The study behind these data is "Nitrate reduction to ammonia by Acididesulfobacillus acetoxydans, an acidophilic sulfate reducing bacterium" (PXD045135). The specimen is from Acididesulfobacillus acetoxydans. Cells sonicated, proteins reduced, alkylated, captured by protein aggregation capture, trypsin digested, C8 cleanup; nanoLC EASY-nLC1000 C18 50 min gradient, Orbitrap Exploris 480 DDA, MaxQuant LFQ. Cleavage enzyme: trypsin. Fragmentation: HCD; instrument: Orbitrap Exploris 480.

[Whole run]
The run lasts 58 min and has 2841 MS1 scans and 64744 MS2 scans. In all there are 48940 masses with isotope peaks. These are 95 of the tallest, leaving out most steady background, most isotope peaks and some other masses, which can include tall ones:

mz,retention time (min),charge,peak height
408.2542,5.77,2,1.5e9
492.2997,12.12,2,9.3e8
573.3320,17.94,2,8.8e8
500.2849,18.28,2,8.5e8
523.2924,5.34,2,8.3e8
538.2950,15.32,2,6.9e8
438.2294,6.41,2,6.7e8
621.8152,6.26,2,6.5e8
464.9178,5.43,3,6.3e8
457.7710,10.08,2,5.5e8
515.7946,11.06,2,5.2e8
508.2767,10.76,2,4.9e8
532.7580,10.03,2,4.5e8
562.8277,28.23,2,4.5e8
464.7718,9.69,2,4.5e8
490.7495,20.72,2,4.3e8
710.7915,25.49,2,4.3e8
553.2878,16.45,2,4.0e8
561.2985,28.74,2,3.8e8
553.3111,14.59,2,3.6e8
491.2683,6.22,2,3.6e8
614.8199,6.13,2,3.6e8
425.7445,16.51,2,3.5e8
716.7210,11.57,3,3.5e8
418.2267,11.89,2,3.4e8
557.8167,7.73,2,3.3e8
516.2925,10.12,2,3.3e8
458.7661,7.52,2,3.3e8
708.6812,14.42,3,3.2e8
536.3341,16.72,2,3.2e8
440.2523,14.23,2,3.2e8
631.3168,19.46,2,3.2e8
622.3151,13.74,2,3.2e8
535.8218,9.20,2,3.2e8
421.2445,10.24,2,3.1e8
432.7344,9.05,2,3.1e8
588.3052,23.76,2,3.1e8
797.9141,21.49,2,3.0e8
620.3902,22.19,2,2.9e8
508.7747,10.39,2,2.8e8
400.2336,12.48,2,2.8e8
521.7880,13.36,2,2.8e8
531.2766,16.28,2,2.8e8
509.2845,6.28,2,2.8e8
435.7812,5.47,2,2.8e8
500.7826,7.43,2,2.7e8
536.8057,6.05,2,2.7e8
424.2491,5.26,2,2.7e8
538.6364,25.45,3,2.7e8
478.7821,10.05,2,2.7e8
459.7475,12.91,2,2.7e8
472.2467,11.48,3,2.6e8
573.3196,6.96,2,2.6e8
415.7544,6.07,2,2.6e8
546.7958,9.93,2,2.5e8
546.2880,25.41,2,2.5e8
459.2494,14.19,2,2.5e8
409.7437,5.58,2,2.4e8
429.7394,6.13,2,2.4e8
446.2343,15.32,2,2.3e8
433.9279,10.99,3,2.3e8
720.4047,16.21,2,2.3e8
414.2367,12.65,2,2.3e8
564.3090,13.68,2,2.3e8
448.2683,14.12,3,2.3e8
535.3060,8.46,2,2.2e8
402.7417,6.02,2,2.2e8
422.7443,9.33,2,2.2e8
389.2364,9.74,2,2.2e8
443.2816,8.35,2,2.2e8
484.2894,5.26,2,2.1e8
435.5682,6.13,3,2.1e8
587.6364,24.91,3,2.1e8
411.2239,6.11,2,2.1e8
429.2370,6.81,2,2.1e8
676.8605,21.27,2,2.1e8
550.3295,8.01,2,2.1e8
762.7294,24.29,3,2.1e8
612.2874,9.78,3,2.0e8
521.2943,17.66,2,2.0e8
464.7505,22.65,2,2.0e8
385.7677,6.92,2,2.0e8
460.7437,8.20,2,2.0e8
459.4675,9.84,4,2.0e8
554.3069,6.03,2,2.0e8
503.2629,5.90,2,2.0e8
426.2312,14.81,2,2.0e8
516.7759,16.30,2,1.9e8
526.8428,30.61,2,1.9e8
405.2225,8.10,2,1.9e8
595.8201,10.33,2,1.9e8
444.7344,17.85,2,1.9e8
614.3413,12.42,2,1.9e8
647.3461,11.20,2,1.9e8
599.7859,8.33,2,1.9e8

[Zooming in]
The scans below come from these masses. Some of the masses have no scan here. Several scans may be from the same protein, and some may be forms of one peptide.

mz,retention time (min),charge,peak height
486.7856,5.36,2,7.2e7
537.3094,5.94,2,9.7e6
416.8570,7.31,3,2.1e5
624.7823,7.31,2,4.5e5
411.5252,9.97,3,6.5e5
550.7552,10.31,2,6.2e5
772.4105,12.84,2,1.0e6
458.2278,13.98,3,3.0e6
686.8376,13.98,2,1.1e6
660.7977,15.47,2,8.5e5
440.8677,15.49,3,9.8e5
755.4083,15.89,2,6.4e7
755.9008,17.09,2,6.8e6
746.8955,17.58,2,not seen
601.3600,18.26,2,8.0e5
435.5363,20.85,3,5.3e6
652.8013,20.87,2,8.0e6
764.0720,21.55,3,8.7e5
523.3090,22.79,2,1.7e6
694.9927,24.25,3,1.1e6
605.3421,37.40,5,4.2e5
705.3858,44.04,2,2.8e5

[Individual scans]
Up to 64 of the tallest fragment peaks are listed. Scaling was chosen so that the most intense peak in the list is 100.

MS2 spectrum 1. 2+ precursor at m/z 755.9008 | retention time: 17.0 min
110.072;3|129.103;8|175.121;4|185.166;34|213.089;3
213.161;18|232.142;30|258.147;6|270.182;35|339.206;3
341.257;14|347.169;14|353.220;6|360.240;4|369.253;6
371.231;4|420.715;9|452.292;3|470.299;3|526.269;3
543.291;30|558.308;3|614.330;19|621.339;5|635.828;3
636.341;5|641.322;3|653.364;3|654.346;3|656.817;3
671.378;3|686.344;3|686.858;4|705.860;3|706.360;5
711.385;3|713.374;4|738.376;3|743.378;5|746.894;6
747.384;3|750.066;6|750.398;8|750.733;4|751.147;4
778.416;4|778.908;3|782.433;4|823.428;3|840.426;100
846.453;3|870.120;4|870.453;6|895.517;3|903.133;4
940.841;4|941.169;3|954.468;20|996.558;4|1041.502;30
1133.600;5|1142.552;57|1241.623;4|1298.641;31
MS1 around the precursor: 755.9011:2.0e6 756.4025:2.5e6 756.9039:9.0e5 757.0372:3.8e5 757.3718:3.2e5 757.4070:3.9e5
Peak annotations: 175.121: y1 +R | 232.142: y2 +G | 347.169: y3 +N[Deamidated] | 543.291: y5 +PV | 614.330: y6 +A | 743.378: y7 +E | 840.426: y8 +P | 420.715: y8^2 | 954.468: y9 +N | 1041.502: y10 +S | 1142.552: y11 +T | 1241.623: y12 +V | 1298.641: y13 +G | 706.360: y14^2 +I | 213.161: b2 +VI | 270.182: b3 +G | 369.253: b4 +V | 470.299: b5 +T | 671.378: b7 +SN | 526.269: y5-NH3 | 452.292: b5-H2O | 653.364: b7-H2O | 654.346: b7-NH3 | 185.166: a2 | 341.257: a4 | 746.894: precursor-H2O^2 | 747.384: precursor-NH3^2 | 258.147: internal-GVT | 371.231: internal-IGVT
Top candidate: VIGVTSNPEAPVN[Deamidated]GR - 99%

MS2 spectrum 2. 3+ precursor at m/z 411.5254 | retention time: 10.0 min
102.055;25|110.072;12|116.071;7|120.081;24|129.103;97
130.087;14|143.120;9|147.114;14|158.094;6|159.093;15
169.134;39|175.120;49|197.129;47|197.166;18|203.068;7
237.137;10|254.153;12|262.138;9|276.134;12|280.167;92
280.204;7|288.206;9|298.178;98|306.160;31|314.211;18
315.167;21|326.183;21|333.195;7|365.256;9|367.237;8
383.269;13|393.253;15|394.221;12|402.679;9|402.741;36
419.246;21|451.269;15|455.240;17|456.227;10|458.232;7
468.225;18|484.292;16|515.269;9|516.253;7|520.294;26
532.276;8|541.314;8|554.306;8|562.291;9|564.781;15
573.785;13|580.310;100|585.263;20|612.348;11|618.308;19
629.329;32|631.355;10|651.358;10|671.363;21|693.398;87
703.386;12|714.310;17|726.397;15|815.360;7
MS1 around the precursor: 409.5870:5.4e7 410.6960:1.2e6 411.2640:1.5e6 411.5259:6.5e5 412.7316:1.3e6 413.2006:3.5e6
Peak annotations: 147.114: y1 +K | 333.195: y2 +W | 618.308: y5 +PGM | 468.225: b5 | 129.103: y1-H2O | 130.087: y1-NH3 | 110.072: immonium H | 159.093: immonium W
Top candidate: TSHAAM[Oxidation]PGMWK - 90%

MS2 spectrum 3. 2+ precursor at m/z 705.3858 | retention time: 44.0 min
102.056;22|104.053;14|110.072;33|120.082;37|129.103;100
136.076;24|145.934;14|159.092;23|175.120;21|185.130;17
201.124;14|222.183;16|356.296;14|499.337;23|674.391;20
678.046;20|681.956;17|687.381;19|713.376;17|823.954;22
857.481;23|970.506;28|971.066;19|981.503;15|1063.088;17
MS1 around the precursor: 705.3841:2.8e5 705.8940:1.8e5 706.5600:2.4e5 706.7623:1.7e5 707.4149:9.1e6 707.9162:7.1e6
Peak annotations: no assignments
Top candidate: unidentified

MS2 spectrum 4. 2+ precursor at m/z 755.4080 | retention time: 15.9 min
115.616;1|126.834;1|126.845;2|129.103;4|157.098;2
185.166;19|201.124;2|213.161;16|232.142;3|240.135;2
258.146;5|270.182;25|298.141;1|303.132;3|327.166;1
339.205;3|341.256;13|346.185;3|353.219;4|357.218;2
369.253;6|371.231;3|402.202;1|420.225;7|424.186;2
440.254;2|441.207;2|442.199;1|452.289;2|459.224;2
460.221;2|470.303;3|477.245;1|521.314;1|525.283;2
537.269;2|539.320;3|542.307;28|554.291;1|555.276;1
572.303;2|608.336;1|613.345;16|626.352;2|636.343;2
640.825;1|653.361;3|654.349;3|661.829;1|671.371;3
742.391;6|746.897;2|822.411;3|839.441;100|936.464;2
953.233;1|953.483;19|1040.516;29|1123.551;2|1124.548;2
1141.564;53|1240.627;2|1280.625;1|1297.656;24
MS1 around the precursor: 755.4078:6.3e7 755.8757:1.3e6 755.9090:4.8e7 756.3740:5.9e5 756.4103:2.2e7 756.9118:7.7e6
Compared with scan 1, this peptide measures about 0.99 Da lighter. Recurring here: that scan's b2, b3, b4, b5, b7 and y2. Shifted by that mass: that scan's y3 to 346.185, y5 to 542.307, y6 to 613.345, y7 to 742.391, y8 to 839.441.
Peak annotations: 232.142: y2 +GR | 346.185: y3 +N | 542.307: y5 +PV | 613.345: y6 +A | 742.391: y7 +E | 839.441: y8 +P | 420.225: y8^2 | 953.483: y9 +N | 477.245: y9^2 | 1040.516: y10 +S | 1141.564: y11 +T | 1240.627: y12 +V | 1297.656: y13 +G | 213.161: b2 +VI | 270.182: b3 +G | 369.253: b4 +V | 470.303: b5 +T | 671.371: b7 +SN | 525.283: y5-NH3 | 822.411: y8-NH3 | 936.464: y9-NH3 | 1123.551: y11-H2O | 1124.548: y11-NH3 | 1280.625: y13-NH3 | 640.825: y13-NH3^2 | 452.289: b5-H2O | 539.320: b6-H2O | 653.361: b7-H2O | 654.349: b7-NH3 | 185.166: a2 | 341.256: a4 | 746.897: precursor-NH3^2 | 129.103: internal-GV-CO | 157.098: internal-GV | 201.124: internal-VT | 240.135: internal-GVT-H2O | 258.146: internal-GVT | 298.141: internal-PEA | 303.132: internal-TSN | 371.231: internal-IGVT | 402.202: internal-VTSN
Top candidate: VIGVTSNPEAPVNGR - 99%

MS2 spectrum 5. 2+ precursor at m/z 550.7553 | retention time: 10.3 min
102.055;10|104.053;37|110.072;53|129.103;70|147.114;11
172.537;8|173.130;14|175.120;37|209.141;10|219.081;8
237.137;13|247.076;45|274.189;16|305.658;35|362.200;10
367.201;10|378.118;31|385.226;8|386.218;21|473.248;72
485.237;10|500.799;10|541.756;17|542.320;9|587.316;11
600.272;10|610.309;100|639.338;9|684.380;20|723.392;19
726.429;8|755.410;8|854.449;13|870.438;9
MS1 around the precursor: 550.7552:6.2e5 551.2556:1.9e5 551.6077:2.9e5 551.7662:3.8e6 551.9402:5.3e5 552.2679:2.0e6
Peak annotations: 175.120: y1 +R | 386.218: y3 +PN | 473.248: y4 +S | 610.309: y5 +H | 305.658: y5^2 | 723.392: y6 +I | 362.200: y6^2 | 485.237: y8^2 +DM | 247.076: b2 +MD | 378.118: b3 +M | 219.081: a2 | 541.756: precursor-H2O^2 | 104.053: immonium M | 110.072: immonium H
Top candidate: MDMIHSPNR - 99%

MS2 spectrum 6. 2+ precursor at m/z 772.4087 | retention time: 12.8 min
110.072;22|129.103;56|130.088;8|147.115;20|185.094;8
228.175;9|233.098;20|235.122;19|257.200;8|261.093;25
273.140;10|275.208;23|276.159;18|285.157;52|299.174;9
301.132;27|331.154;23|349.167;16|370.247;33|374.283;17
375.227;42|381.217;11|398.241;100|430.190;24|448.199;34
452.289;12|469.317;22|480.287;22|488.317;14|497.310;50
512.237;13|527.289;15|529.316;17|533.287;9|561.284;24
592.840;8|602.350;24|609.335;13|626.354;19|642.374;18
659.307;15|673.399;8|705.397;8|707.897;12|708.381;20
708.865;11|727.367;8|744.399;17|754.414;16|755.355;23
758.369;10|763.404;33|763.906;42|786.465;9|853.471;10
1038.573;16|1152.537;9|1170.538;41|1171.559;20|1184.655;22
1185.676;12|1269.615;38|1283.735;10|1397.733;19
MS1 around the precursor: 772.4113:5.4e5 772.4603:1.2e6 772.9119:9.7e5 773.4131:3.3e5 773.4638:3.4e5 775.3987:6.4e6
Peak annotations: 147.115: y1 +K | 275.208: y2 +K | 374.283: y3 +V | 786.465: y6 +PWE | 1184.655: y10 | 592.840: y10^2 | 1283.735: y11 +V | 642.374: y11^2 | 707.897: y12^2 +M | 261.093: b2 +EM | 758.369: b7 | 1170.538: b10 +PWE | 1269.615: b11 +V | 129.103: y1-H2O | 130.088: y1-NH3 | 257.200: y2-H2O | 1397.733: y12-NH3 | 512.237: b9-H2O^2 | 1152.537: b10-H2O | 233.098: a2 | 763.404: precursor-H2O^2 | 763.906: precursor-NH3^2 | 285.157: internal-VGQ
Top candidate: EMVGQGRPWEVKK - 99%

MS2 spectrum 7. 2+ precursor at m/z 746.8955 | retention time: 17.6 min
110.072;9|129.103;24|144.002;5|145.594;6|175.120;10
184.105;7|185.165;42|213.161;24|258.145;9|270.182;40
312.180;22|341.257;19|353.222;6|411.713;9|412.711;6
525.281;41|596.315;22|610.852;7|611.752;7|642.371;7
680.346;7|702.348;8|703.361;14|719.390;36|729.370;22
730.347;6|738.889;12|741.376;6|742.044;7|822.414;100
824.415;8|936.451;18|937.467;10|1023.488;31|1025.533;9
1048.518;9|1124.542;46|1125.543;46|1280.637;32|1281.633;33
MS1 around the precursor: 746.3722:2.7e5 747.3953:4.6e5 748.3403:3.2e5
Relative to scan 4, the neutral mass is about 17.03 Da lighter. Shared peaks include that scan's b2 and b3. Shifted by that mass, divided by the ion's charge: that scan's y5 to 525.281, y6 to 596.315, y8 to 822.414, y8^2 to 411.713, y9 to 936.451.
Peak annotations: 175.120: y1 +R | 525.281: y5 | 596.315: y6 +A | 822.414: y8 +PE | 411.713: y8^2 | 936.451: y9 +N | 1023.488: y10 +S | 1124.542: y11 +T | 1280.637: y13 +GV | 213.161: b2 +VI | 270.182: b3 +G | 1048.518: b11-NH3 | 185.165: a2 | 258.145: internal-GVT | 1125.543: y11 M+1 | 1281.633: y13 M+1
Top candidate: VIGVTSNPEAPVN[Ammonia-loss]GR - 70%; alternatively something else - 30%

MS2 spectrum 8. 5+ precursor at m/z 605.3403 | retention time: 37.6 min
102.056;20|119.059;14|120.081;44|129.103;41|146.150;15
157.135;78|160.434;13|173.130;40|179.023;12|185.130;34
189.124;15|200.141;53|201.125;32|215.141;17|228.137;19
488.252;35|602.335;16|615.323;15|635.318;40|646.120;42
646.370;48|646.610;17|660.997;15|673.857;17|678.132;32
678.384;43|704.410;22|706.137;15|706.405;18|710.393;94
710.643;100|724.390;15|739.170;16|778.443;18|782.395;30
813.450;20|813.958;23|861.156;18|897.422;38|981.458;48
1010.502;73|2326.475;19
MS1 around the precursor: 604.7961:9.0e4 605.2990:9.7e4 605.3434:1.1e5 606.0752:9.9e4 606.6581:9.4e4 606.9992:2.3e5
Peak annotations: no assignments
Top candidate: none found

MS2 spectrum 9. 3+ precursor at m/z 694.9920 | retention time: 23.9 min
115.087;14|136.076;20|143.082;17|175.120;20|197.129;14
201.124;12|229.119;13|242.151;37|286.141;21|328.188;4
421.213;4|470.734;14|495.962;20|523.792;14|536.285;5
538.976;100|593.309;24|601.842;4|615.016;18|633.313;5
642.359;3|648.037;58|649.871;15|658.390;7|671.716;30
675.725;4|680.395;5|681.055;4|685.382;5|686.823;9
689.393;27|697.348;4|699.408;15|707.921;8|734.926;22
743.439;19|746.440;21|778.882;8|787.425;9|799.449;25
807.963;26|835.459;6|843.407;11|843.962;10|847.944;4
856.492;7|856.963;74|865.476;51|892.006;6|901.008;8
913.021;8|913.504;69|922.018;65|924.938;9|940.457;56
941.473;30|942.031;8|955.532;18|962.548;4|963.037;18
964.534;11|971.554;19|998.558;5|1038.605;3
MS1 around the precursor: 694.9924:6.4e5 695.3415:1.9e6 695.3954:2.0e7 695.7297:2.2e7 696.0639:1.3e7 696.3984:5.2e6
Peak annotations: 175.120: y1 +R | 633.313: y12^2 | 697.348: y13^2 +Q | 778.882: y14^2 +Y | 843.407: y15^2 +E | 924.938: y16^2 +Y | 136.076: immonium Y
Top candidate: YAYEYQVTGEAFSGGERR - 90%

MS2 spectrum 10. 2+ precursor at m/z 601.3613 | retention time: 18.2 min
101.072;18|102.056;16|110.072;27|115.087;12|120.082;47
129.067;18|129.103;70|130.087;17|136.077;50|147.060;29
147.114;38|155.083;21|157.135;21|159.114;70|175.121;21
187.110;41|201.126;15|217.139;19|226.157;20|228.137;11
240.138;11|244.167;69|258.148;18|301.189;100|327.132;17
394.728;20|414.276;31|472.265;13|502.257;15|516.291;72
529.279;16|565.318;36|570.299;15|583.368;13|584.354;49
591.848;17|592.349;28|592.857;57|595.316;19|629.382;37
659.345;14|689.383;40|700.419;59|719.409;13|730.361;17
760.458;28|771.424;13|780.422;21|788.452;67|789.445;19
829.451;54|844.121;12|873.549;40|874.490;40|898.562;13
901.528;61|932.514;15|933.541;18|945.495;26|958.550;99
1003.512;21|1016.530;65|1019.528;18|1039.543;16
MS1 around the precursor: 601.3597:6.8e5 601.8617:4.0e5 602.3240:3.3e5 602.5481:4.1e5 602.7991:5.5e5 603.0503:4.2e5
Peak annotations: 147.114: y1 +K | 244.167: y2 +P | 301.189: y3 +G | 414.276: y4 +L | 898.562: y10 | 689.383: b7 | 788.452: b8 +V | 394.728: b8^2 | 901.528: b9 +L | 958.550: b10 +G | 129.103: y1-H2O | 130.087: y1-NH3 | 226.157: y2-H2O | 771.424: b8-NH3 | 760.458: a8 | 592.349: precursor-H2O^2 | 592.857: precursor-NH3^2 | 120.082: immonium F
Top candidate: RFSGGALVLGPK - 90%

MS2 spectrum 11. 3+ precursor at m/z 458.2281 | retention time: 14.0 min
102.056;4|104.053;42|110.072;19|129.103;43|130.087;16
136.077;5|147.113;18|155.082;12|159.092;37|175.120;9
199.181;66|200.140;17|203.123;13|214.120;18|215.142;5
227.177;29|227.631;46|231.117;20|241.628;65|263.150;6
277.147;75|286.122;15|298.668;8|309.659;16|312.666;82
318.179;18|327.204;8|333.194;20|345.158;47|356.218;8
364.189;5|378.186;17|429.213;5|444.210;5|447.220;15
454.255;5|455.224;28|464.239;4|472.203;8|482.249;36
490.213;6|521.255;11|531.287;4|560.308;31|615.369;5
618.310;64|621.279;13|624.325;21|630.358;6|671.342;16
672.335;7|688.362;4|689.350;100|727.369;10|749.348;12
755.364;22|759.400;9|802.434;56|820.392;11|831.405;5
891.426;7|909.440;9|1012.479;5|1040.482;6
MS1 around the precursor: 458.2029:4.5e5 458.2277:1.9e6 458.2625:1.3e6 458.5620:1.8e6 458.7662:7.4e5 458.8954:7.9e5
Against scan 2, this peptide measures about 140.11 Da heavier. Recurring here: scan 2's y1, y2 and y5.
Peak annotations: 147.113: y1 +K | 333.194: y2 +W | 464.239: y3 +M | 521.255: y4 +G | 618.310: y5 +P | 309.659: y5^2 | 749.348: y6 +M | 820.392: y7 +A | 891.426: y8 +A | 482.249: b4 | 241.628: b4^2 | 277.147: b5^2 +A | 624.325: b6 +A | 312.666: b6^2 | 755.364: b7 +M | 378.186: b7^2 | 909.440: b9 +PG | 455.224: b9^2 | 1040.482: b10 +M | 129.103: y1-H2O | 130.087: y1-NH3 | 454.255: a4 | 727.369: a7 | 155.082: internal-PG | 286.122: internal-MPG | 472.203: internal-PGMW | 104.053: immonium M | 110.072: immonium H | 159.092: immonium W
Top candidate: RTSHAAMPGMWK - 99%
Likely also present: ILEIEGNK, charge 2, m/z 458.26; its peaks: 227.177: b2 | 318.179: y3 | 356.218: b3 | 447.220: y4 | 560.308: y5 | 689.350: y6 | 802.434: y7

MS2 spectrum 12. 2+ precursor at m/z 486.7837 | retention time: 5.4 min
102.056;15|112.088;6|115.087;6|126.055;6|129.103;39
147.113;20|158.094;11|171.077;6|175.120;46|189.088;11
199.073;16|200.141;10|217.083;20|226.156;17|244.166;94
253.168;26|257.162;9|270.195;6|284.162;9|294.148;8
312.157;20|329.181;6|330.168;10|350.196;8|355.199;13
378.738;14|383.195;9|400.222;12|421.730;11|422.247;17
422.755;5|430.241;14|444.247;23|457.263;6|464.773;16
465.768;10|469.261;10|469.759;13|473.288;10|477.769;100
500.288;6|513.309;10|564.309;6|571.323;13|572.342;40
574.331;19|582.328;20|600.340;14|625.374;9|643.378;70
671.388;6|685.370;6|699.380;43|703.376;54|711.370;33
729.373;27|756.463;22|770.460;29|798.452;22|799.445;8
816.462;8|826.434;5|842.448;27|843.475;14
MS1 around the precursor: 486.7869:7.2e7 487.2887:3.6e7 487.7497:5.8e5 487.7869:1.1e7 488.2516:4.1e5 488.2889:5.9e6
Peak annotations: 175.120: y1 +R | 473.288: y4 +AQV | 574.331: y5 +T | 703.376: y6 +E | 430.241: y7^2 +R | 270.195: b2 +IR | 500.288: b4 +ET | 571.323: b5 +A | 699.380: b6 +Q | 350.196: b6^2 | 798.452: b7 +V | 158.094: y1-NH3 | 257.162: y2-NH3 | 685.370: y6-H2O | 842.448: y7-NH3 | 421.730: y7-NH3^2 | 253.168: b2-NH3 | 671.388: a6 | 770.460: a7 | 400.222: internal-TAQV | 102.056: immonium E | 112.088: immonium R-NH3
Top candidate: IRETAQVR - 99%
Likely also present: ESIAKAEPK, charge 2, m/z 486.77; its peaks: 147.113: y1 | 217.083: b2 | 244.166: y2 | 330.168: b3 | 444.247: y4 | 572.342: y5 | 600.340: b6 | 643.378: y6 | 756.463: y7 | 826.434: b8

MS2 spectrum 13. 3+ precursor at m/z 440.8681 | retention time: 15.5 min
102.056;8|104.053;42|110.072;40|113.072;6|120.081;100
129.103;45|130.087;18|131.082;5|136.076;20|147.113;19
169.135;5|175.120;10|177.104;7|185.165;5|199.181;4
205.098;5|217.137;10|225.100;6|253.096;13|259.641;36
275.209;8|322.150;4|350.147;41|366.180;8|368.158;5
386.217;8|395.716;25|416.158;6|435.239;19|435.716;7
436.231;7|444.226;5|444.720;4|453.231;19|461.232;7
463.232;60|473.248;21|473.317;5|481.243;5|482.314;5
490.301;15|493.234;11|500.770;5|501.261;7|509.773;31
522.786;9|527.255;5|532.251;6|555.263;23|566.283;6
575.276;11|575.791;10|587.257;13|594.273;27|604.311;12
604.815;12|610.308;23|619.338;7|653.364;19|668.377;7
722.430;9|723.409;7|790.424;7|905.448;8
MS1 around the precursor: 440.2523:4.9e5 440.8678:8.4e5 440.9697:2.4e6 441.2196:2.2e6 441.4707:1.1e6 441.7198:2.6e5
Relative to scan 5, this peptide measures about 220.09 Da heavier. Shared peaks include that scan's y1, y3, y4 and y5.
Peak annotations: 175.120: y1 +R | 386.217: y3 +PN | 473.248: y4 +S | 610.308: y5 +H | 435.716: y7^2 +M[Oxidation]I | 493.234: y8^2 +D | 587.257: y10^2 +GM | 205.098: b2 +FG | 461.232: y8-CH4SO^2 | 555.263: y10-CH4SO^2 | 177.104: a2 | 322.150: internal-HSP | 435.239: internal-IHSP | 104.053: immonium M | 110.072: immonium H | 120.081: immonium F
Top candidate: FGMDM[Oxidation]IHSPNR - 98%
Likely also present: ETHLMMLDHYSQKK, charge 4, m/z 440.97; its peaks: 147.113: y1 | 275.209: y2 | 368.158: b3 | 481.243: b4 | 490.301: y4 | 653.364: y5 | 790.424: y6 | 905.448: y7

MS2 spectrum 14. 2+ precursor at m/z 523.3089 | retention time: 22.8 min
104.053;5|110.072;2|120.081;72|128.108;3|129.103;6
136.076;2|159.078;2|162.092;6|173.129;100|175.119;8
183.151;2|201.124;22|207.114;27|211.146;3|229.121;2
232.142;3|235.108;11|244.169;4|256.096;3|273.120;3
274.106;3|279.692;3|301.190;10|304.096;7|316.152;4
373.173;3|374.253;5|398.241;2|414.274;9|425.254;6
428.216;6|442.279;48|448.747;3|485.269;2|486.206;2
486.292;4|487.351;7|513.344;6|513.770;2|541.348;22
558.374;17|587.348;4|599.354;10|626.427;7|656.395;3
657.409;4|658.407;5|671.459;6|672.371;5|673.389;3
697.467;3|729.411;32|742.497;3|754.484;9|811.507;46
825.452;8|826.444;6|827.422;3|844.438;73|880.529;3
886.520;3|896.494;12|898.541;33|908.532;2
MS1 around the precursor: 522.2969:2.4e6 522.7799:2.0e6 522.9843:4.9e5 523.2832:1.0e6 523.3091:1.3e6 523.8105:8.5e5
Compared with scan 10, this peptide measures about 156.10 Da lighter. The peaks in common include that scan's y2, y3, y4 and y10.
Peak annotations: 244.169: y2 +PK | 301.190: y3 +G | 414.274: y4 +L | 513.344: y5 +V | 626.427: y6 +L | 697.467: y7 +A | 754.484: y8 +G | 811.507: y9 +G | 898.541: y10 +S | 235.108: b2 +FS | 129.103: y1-H2O | 880.529: y10-H2O | 207.114: a2 | 273.120: internal-SGGA | 120.081: immonium F
Top candidate: FSGGALVLGPK - 99%
Likely also present: SIDGMVPIGR, charge 2, m/z 522.78; its peaks: 175.119: y1 | 201.124: b2 | 232.142: y2 | 316.152: b3 | 373.173: b4 | 442.279: y4 | 541.348: y5 | 729.411: y7 | 844.438: y8

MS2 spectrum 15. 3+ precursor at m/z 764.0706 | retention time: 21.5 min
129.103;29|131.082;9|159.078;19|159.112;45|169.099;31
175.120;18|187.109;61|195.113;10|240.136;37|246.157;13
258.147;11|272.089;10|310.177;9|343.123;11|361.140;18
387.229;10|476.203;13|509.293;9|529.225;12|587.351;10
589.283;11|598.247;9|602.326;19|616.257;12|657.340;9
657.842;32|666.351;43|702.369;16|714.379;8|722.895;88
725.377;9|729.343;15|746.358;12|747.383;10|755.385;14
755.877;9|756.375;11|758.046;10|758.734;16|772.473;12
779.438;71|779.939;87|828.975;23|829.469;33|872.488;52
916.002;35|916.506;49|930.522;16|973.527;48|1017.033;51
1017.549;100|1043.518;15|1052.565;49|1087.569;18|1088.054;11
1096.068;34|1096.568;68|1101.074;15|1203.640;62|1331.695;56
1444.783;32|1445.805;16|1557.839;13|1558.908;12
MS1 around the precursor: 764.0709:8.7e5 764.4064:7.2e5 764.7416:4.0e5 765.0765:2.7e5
Peak annotations: 175.120: y1 +R | 246.157: y2 +A | 587.351: y5 +ELV | 772.473: y7 +GK | 509.293: y10^2 +SGT | 1203.640: y12 +GE | 602.326: y12^2 | 1331.695: y13 +Q | 666.351: y13^2 | 1444.783: y14 +I | 722.895: y14^2 | 779.438: y15^2 +L | 828.975: y16^2 +V | 872.488: y17^2 +S | 916.002: y18^2 +S | 973.527: y19^2 +D | 1017.033: y20^2 +S | 1052.565: y21^2 +A | 1096.068: y22^2 +S | 187.109: b2 +VS | 258.147: b3 +A | 1087.569: b11 | 657.340: y13-H2O^2 | 657.842: y13-NH3^2 | 714.379: y14-NH3^2 | 169.099: b2-H2O | 240.136: b3-H2O | 529.225: b6-H2O | 616.257: b7-H2O | 159.112: a2 | 131.082: internal-SA-CO | 159.078: internal-SA | 361.140: internal-SASD | 779.939: y15^2 M+1 | 829.469: y16^2 M+1 | 916.506: y18^2 M+1 | 1096.568: y22^2 M+1
Top candidate: VSASDSSVLIQGESGTGKELVAR - 99%

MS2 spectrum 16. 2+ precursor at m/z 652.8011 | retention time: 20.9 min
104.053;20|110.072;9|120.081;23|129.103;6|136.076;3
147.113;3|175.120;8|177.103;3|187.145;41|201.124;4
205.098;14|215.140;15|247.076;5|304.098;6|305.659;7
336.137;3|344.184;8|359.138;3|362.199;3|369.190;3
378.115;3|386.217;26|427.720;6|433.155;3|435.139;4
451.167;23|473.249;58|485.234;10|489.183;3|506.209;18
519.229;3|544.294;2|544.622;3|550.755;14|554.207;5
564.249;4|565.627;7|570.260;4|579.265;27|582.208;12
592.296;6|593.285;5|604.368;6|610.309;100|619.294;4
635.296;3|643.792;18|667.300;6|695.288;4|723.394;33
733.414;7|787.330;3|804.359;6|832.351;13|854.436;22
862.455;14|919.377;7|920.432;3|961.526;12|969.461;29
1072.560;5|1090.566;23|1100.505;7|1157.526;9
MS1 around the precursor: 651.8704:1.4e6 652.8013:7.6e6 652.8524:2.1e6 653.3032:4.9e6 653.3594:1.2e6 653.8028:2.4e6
Against scan 13, the neutral mass is about 15.99 Da lighter. Shared peaks include that scan's b2, y1, y3, y4 and y5. Moved by the same mass, divided by the ion's charge: that scan's y7^2 to 427.720, y8^2 to 485.234, y10^2 to 579.265.
Peak annotations: 175.120: y1 +R | 386.217: y3 +PN | 473.249: y4 +S | 610.309: y5 +H | 305.659: y5^2 | 723.394: y6 +I | 362.199: y6^2 | 854.436: y7 +M | 427.720: y7^2 | 969.461: y8 +D | 485.234: y8^2 | 1100.505: y9 +M | 550.755: y9^2 | 1157.526: y10 +G | 579.265: y10^2 | 205.098: b2 +FG | 336.137: b3 +M | 451.167: b4 +D | 582.208: b5 +M | 695.288: b6 +I | 832.351: b7 +H | 919.377: b8 +S | 369.190: y3-NH3 | 592.296: y5-H2O | 593.285: y5-NH3 | 570.260: y10-H2O^2 | 433.155: b4-H2O | 177.103: a2 | 667.300: a6 | 804.359: a7 | 643.792: precursor-H2O^2 | 247.076: internal-MD | 304.098: internal-GMD | 378.115: internal-MDM | 435.139: internal-GMDM | 104.053: immonium M | 110.072: immonium H | 120.081: immonium F
Top candidate: FGMDMIHSPNR - 99%
Likely also present: TIEVEEGTSLVK, charge 2, m/z 652.85; its peaks: 147.113: y1 | 215.140: b2 | 344.184: b3 | 604.368: y6 | 733.414: y7 | 862.455: y8 | 961.526: y9 | 1090.566: y10

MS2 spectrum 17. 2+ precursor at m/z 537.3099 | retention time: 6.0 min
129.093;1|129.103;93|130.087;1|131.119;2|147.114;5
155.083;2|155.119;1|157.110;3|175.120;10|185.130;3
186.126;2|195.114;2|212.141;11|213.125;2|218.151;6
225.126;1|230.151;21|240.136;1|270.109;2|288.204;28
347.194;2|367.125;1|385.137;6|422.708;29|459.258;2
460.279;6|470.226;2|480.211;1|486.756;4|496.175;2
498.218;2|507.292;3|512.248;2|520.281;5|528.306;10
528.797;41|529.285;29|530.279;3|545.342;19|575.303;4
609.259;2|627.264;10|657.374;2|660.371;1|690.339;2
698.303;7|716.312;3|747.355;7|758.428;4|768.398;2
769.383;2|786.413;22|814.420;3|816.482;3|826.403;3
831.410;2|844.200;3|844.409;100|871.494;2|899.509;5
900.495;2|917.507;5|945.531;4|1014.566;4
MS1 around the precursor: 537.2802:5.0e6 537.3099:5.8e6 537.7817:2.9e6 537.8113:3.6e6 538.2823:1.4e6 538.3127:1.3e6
Peak annotations: 175.120: y1 +R | 288.204: y2 +I | 545.342: y4 +KE | 660.371: y5 +D | 917.507: y8 +GIS | 459.258: y8^2 | 657.374: b6 | 786.413: b7 +E | 899.509: b8 +I | 157.110: y1-H2O | 512.248: b5-NH3 | 768.398: b7-H2O | 769.383: b7-NH3 | 528.306: precursor-H2O^2 | 528.797: precursor-NH3^2
Top candidate: RGISDKEIR - 99%
Likely also present: TKPGDDLEAK, charge 2, m/z 537.28; its peaks: 147.114: y1 | 218.151: y2 | 230.151: b2 | 347.194: y3 | 460.279: y4 | 575.303: y5 | 747.355: y7 | 844.409: y8

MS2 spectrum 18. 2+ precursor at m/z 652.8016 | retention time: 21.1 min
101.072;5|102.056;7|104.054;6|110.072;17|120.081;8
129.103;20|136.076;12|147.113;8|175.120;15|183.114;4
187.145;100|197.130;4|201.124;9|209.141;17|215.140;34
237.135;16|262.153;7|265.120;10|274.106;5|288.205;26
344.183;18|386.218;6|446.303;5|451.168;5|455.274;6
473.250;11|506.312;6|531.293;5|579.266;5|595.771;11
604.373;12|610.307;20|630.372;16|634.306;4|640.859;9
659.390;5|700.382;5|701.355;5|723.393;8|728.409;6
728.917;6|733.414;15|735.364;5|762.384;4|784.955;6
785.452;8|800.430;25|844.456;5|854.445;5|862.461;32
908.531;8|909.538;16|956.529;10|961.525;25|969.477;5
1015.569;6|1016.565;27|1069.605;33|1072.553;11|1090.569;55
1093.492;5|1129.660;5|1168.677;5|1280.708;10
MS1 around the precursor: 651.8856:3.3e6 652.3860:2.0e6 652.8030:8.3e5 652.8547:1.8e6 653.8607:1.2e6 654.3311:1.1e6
Same precursor as scan 16 and at about the same time. The peaks in common include scan 16's b4, y1, y3, y4, y5, y6 and y10^2.
Peak annotations: 175.120: y1 +R | 386.218: y3 +PN | 473.250: y4 +S | 610.307: y5 +H | 723.393: y6 +I | 579.266: y10^2 | 451.168: b4 | 104.054: immonium M | 110.072: immonium H | 120.081: immonium F
Top candidate: FGMDMIHSPNR - 90%
Likely also present: TIEVEEGTSLVK, charge 2, m/z 652.85; its peaks: 147.113: y1 | 215.140: b2 | 344.183: b3 | 446.303: y4 | 604.373: y6 | 733.414: y7 | 862.461: y8 | 961.525: y9 | 1090.569: y10

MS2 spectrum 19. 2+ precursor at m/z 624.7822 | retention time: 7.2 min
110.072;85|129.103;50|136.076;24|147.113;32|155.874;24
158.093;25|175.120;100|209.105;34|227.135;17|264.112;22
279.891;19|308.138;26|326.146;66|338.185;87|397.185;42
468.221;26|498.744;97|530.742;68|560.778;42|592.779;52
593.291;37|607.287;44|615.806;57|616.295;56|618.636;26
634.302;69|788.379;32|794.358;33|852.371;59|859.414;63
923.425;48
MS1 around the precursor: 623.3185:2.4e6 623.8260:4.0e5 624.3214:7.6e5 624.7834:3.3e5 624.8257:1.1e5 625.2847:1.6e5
Compared with scan 2, the neutral mass is about 16.00 Da heavier. Recurring here: that scan's b5 and y1. Shifted by that mass: scan 2's y5 to 634.302.
Peak annotations: 147.113: y1 +K | 634.302: y5 | 852.371: y7 +AM[Oxidation] | 923.425: y8 +A | 530.742: y9^2 +H | 326.146: b3 +TSH | 397.185: b4 +A | 468.221: b5 +A | 129.103: y1-H2O | 788.379: y7-CH4SO | 859.414: y8-CH4SO | 498.744: y9-CH4SO^2 | 308.138: b3-H2O | 592.779: precursor-CH4SO^2 | 110.072: immonium H
Top candidate: TSHAAM[Oxidation]PGM[Oxidation]WK - 99%

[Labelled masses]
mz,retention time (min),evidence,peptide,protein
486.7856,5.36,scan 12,IRETAQVR,Hexuronate transporter (A0A8S0WHB7)
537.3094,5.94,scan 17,RGISDKEIR,Hexuronate transporter (A0A8S0WHB7)
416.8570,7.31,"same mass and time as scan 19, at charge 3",TSHAAM[Oxidation]PGM[Oxidation]WK,Hexuronate transporter (A0A8S0WHB7)
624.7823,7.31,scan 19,TSHAAM[Oxidation]PGM[Oxidation]WK,Hexuronate transporter (A0A8S0WHB7)
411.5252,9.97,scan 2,TSHAAM[Oxidation]PGMWK,Hexuronate transporter (A0A8S0WHB7)
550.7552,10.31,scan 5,MDMIHSPNR,NADH-quinone oxidoreductase subunit G 2 (A0A8S0VWC8)
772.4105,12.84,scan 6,EMVGQGRPWEVKK,NADH-quinone oxidoreductase subunit G 2 (A0A8S0VWC8)
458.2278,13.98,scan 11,RTSHAAMPGMWK,Hexuronate transporter (A0A8S0WHB7)
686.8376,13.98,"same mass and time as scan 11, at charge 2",RTSHAAMPGMWK,Hexuronate transporter (A0A8S0WHB7)
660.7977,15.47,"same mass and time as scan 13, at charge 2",FGMDM[Oxidation]IHSPNR,NADH-quinone oxidoreductase subunit G 2 (A0A8S0VWC8)
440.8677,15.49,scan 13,FGMDM[Oxidation]IHSPNR,NADH-quinone oxidoreductase subunit G 2 (A0A8S0VWC8)
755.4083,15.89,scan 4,VIGVTSNPEAPVNGR,NADH-quinone oxidoreductase subunit G 2 (A0A8S0VWC8)
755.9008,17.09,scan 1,VIGVTSNPEAPVN[Deamidated]GR,NADH-quinone oxidoreductase subunit G 2 (A0A8S0VWC8)
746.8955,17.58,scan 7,VIGVTSNPEAPVN[Ammonia-loss]GR (uncertain),"NADH-quinone oxidoreductase subunit G 2 (A0A8S0VWC8), if the peptide is right"
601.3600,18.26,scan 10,RFSGGALVLGPK,Carbon-nitrogen hydrolase domain protein (A0A8S0WW44)
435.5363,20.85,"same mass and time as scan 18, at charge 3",FGMDMIHSPNR,NADH-quinone oxidoreductase subunit G 2 (A0A8S0VWC8)
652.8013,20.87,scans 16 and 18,FGMDMIHSPNR,NADH-quinone oxidoreductase subunit G 2 (A0A8S0VWC8)
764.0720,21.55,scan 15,VSASDSSVLIQGESGTGKELVAR,DNA-binding transcriptional regulator NtrC (A0A8S0Y349)
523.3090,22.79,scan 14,FSGGALVLGPK,Carbon-nitrogen hydrolase domain protein (A0A8S0WW44)
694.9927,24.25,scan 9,YAYEYQVTGEAFSGGERR,NADH-quinone oxidoreductase subunit G 2 (A0A8S0VWC8)
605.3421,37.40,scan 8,unknown,-
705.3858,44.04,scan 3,unknown,-

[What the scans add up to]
- Scans 1, 4, 5, 6, 9, 13, 16 and 18: 5 peptides of NADH-quinone oxidoreductase subunit G 2 (DEACI_0614, A0A8S0VWC8). These scans cover residues 114-131, 211-223, 246-260 and 268-278 of its 353 residues. Scan 7 may belong here too.
- Scans 2, 11, 12, 17 and 19: 4 peptides of Hexuronate transporter (DEACI_1743, A0A8S0WHB7). These scans cover residues 205-233 of its 442 residues.
- Scans 10 and 14: 2 peptides of Carbon-nitrogen hydrolase domain protein (DEACI_0680, A0A8S0WW44). These scans cover residues 211-222 of its 284 residues.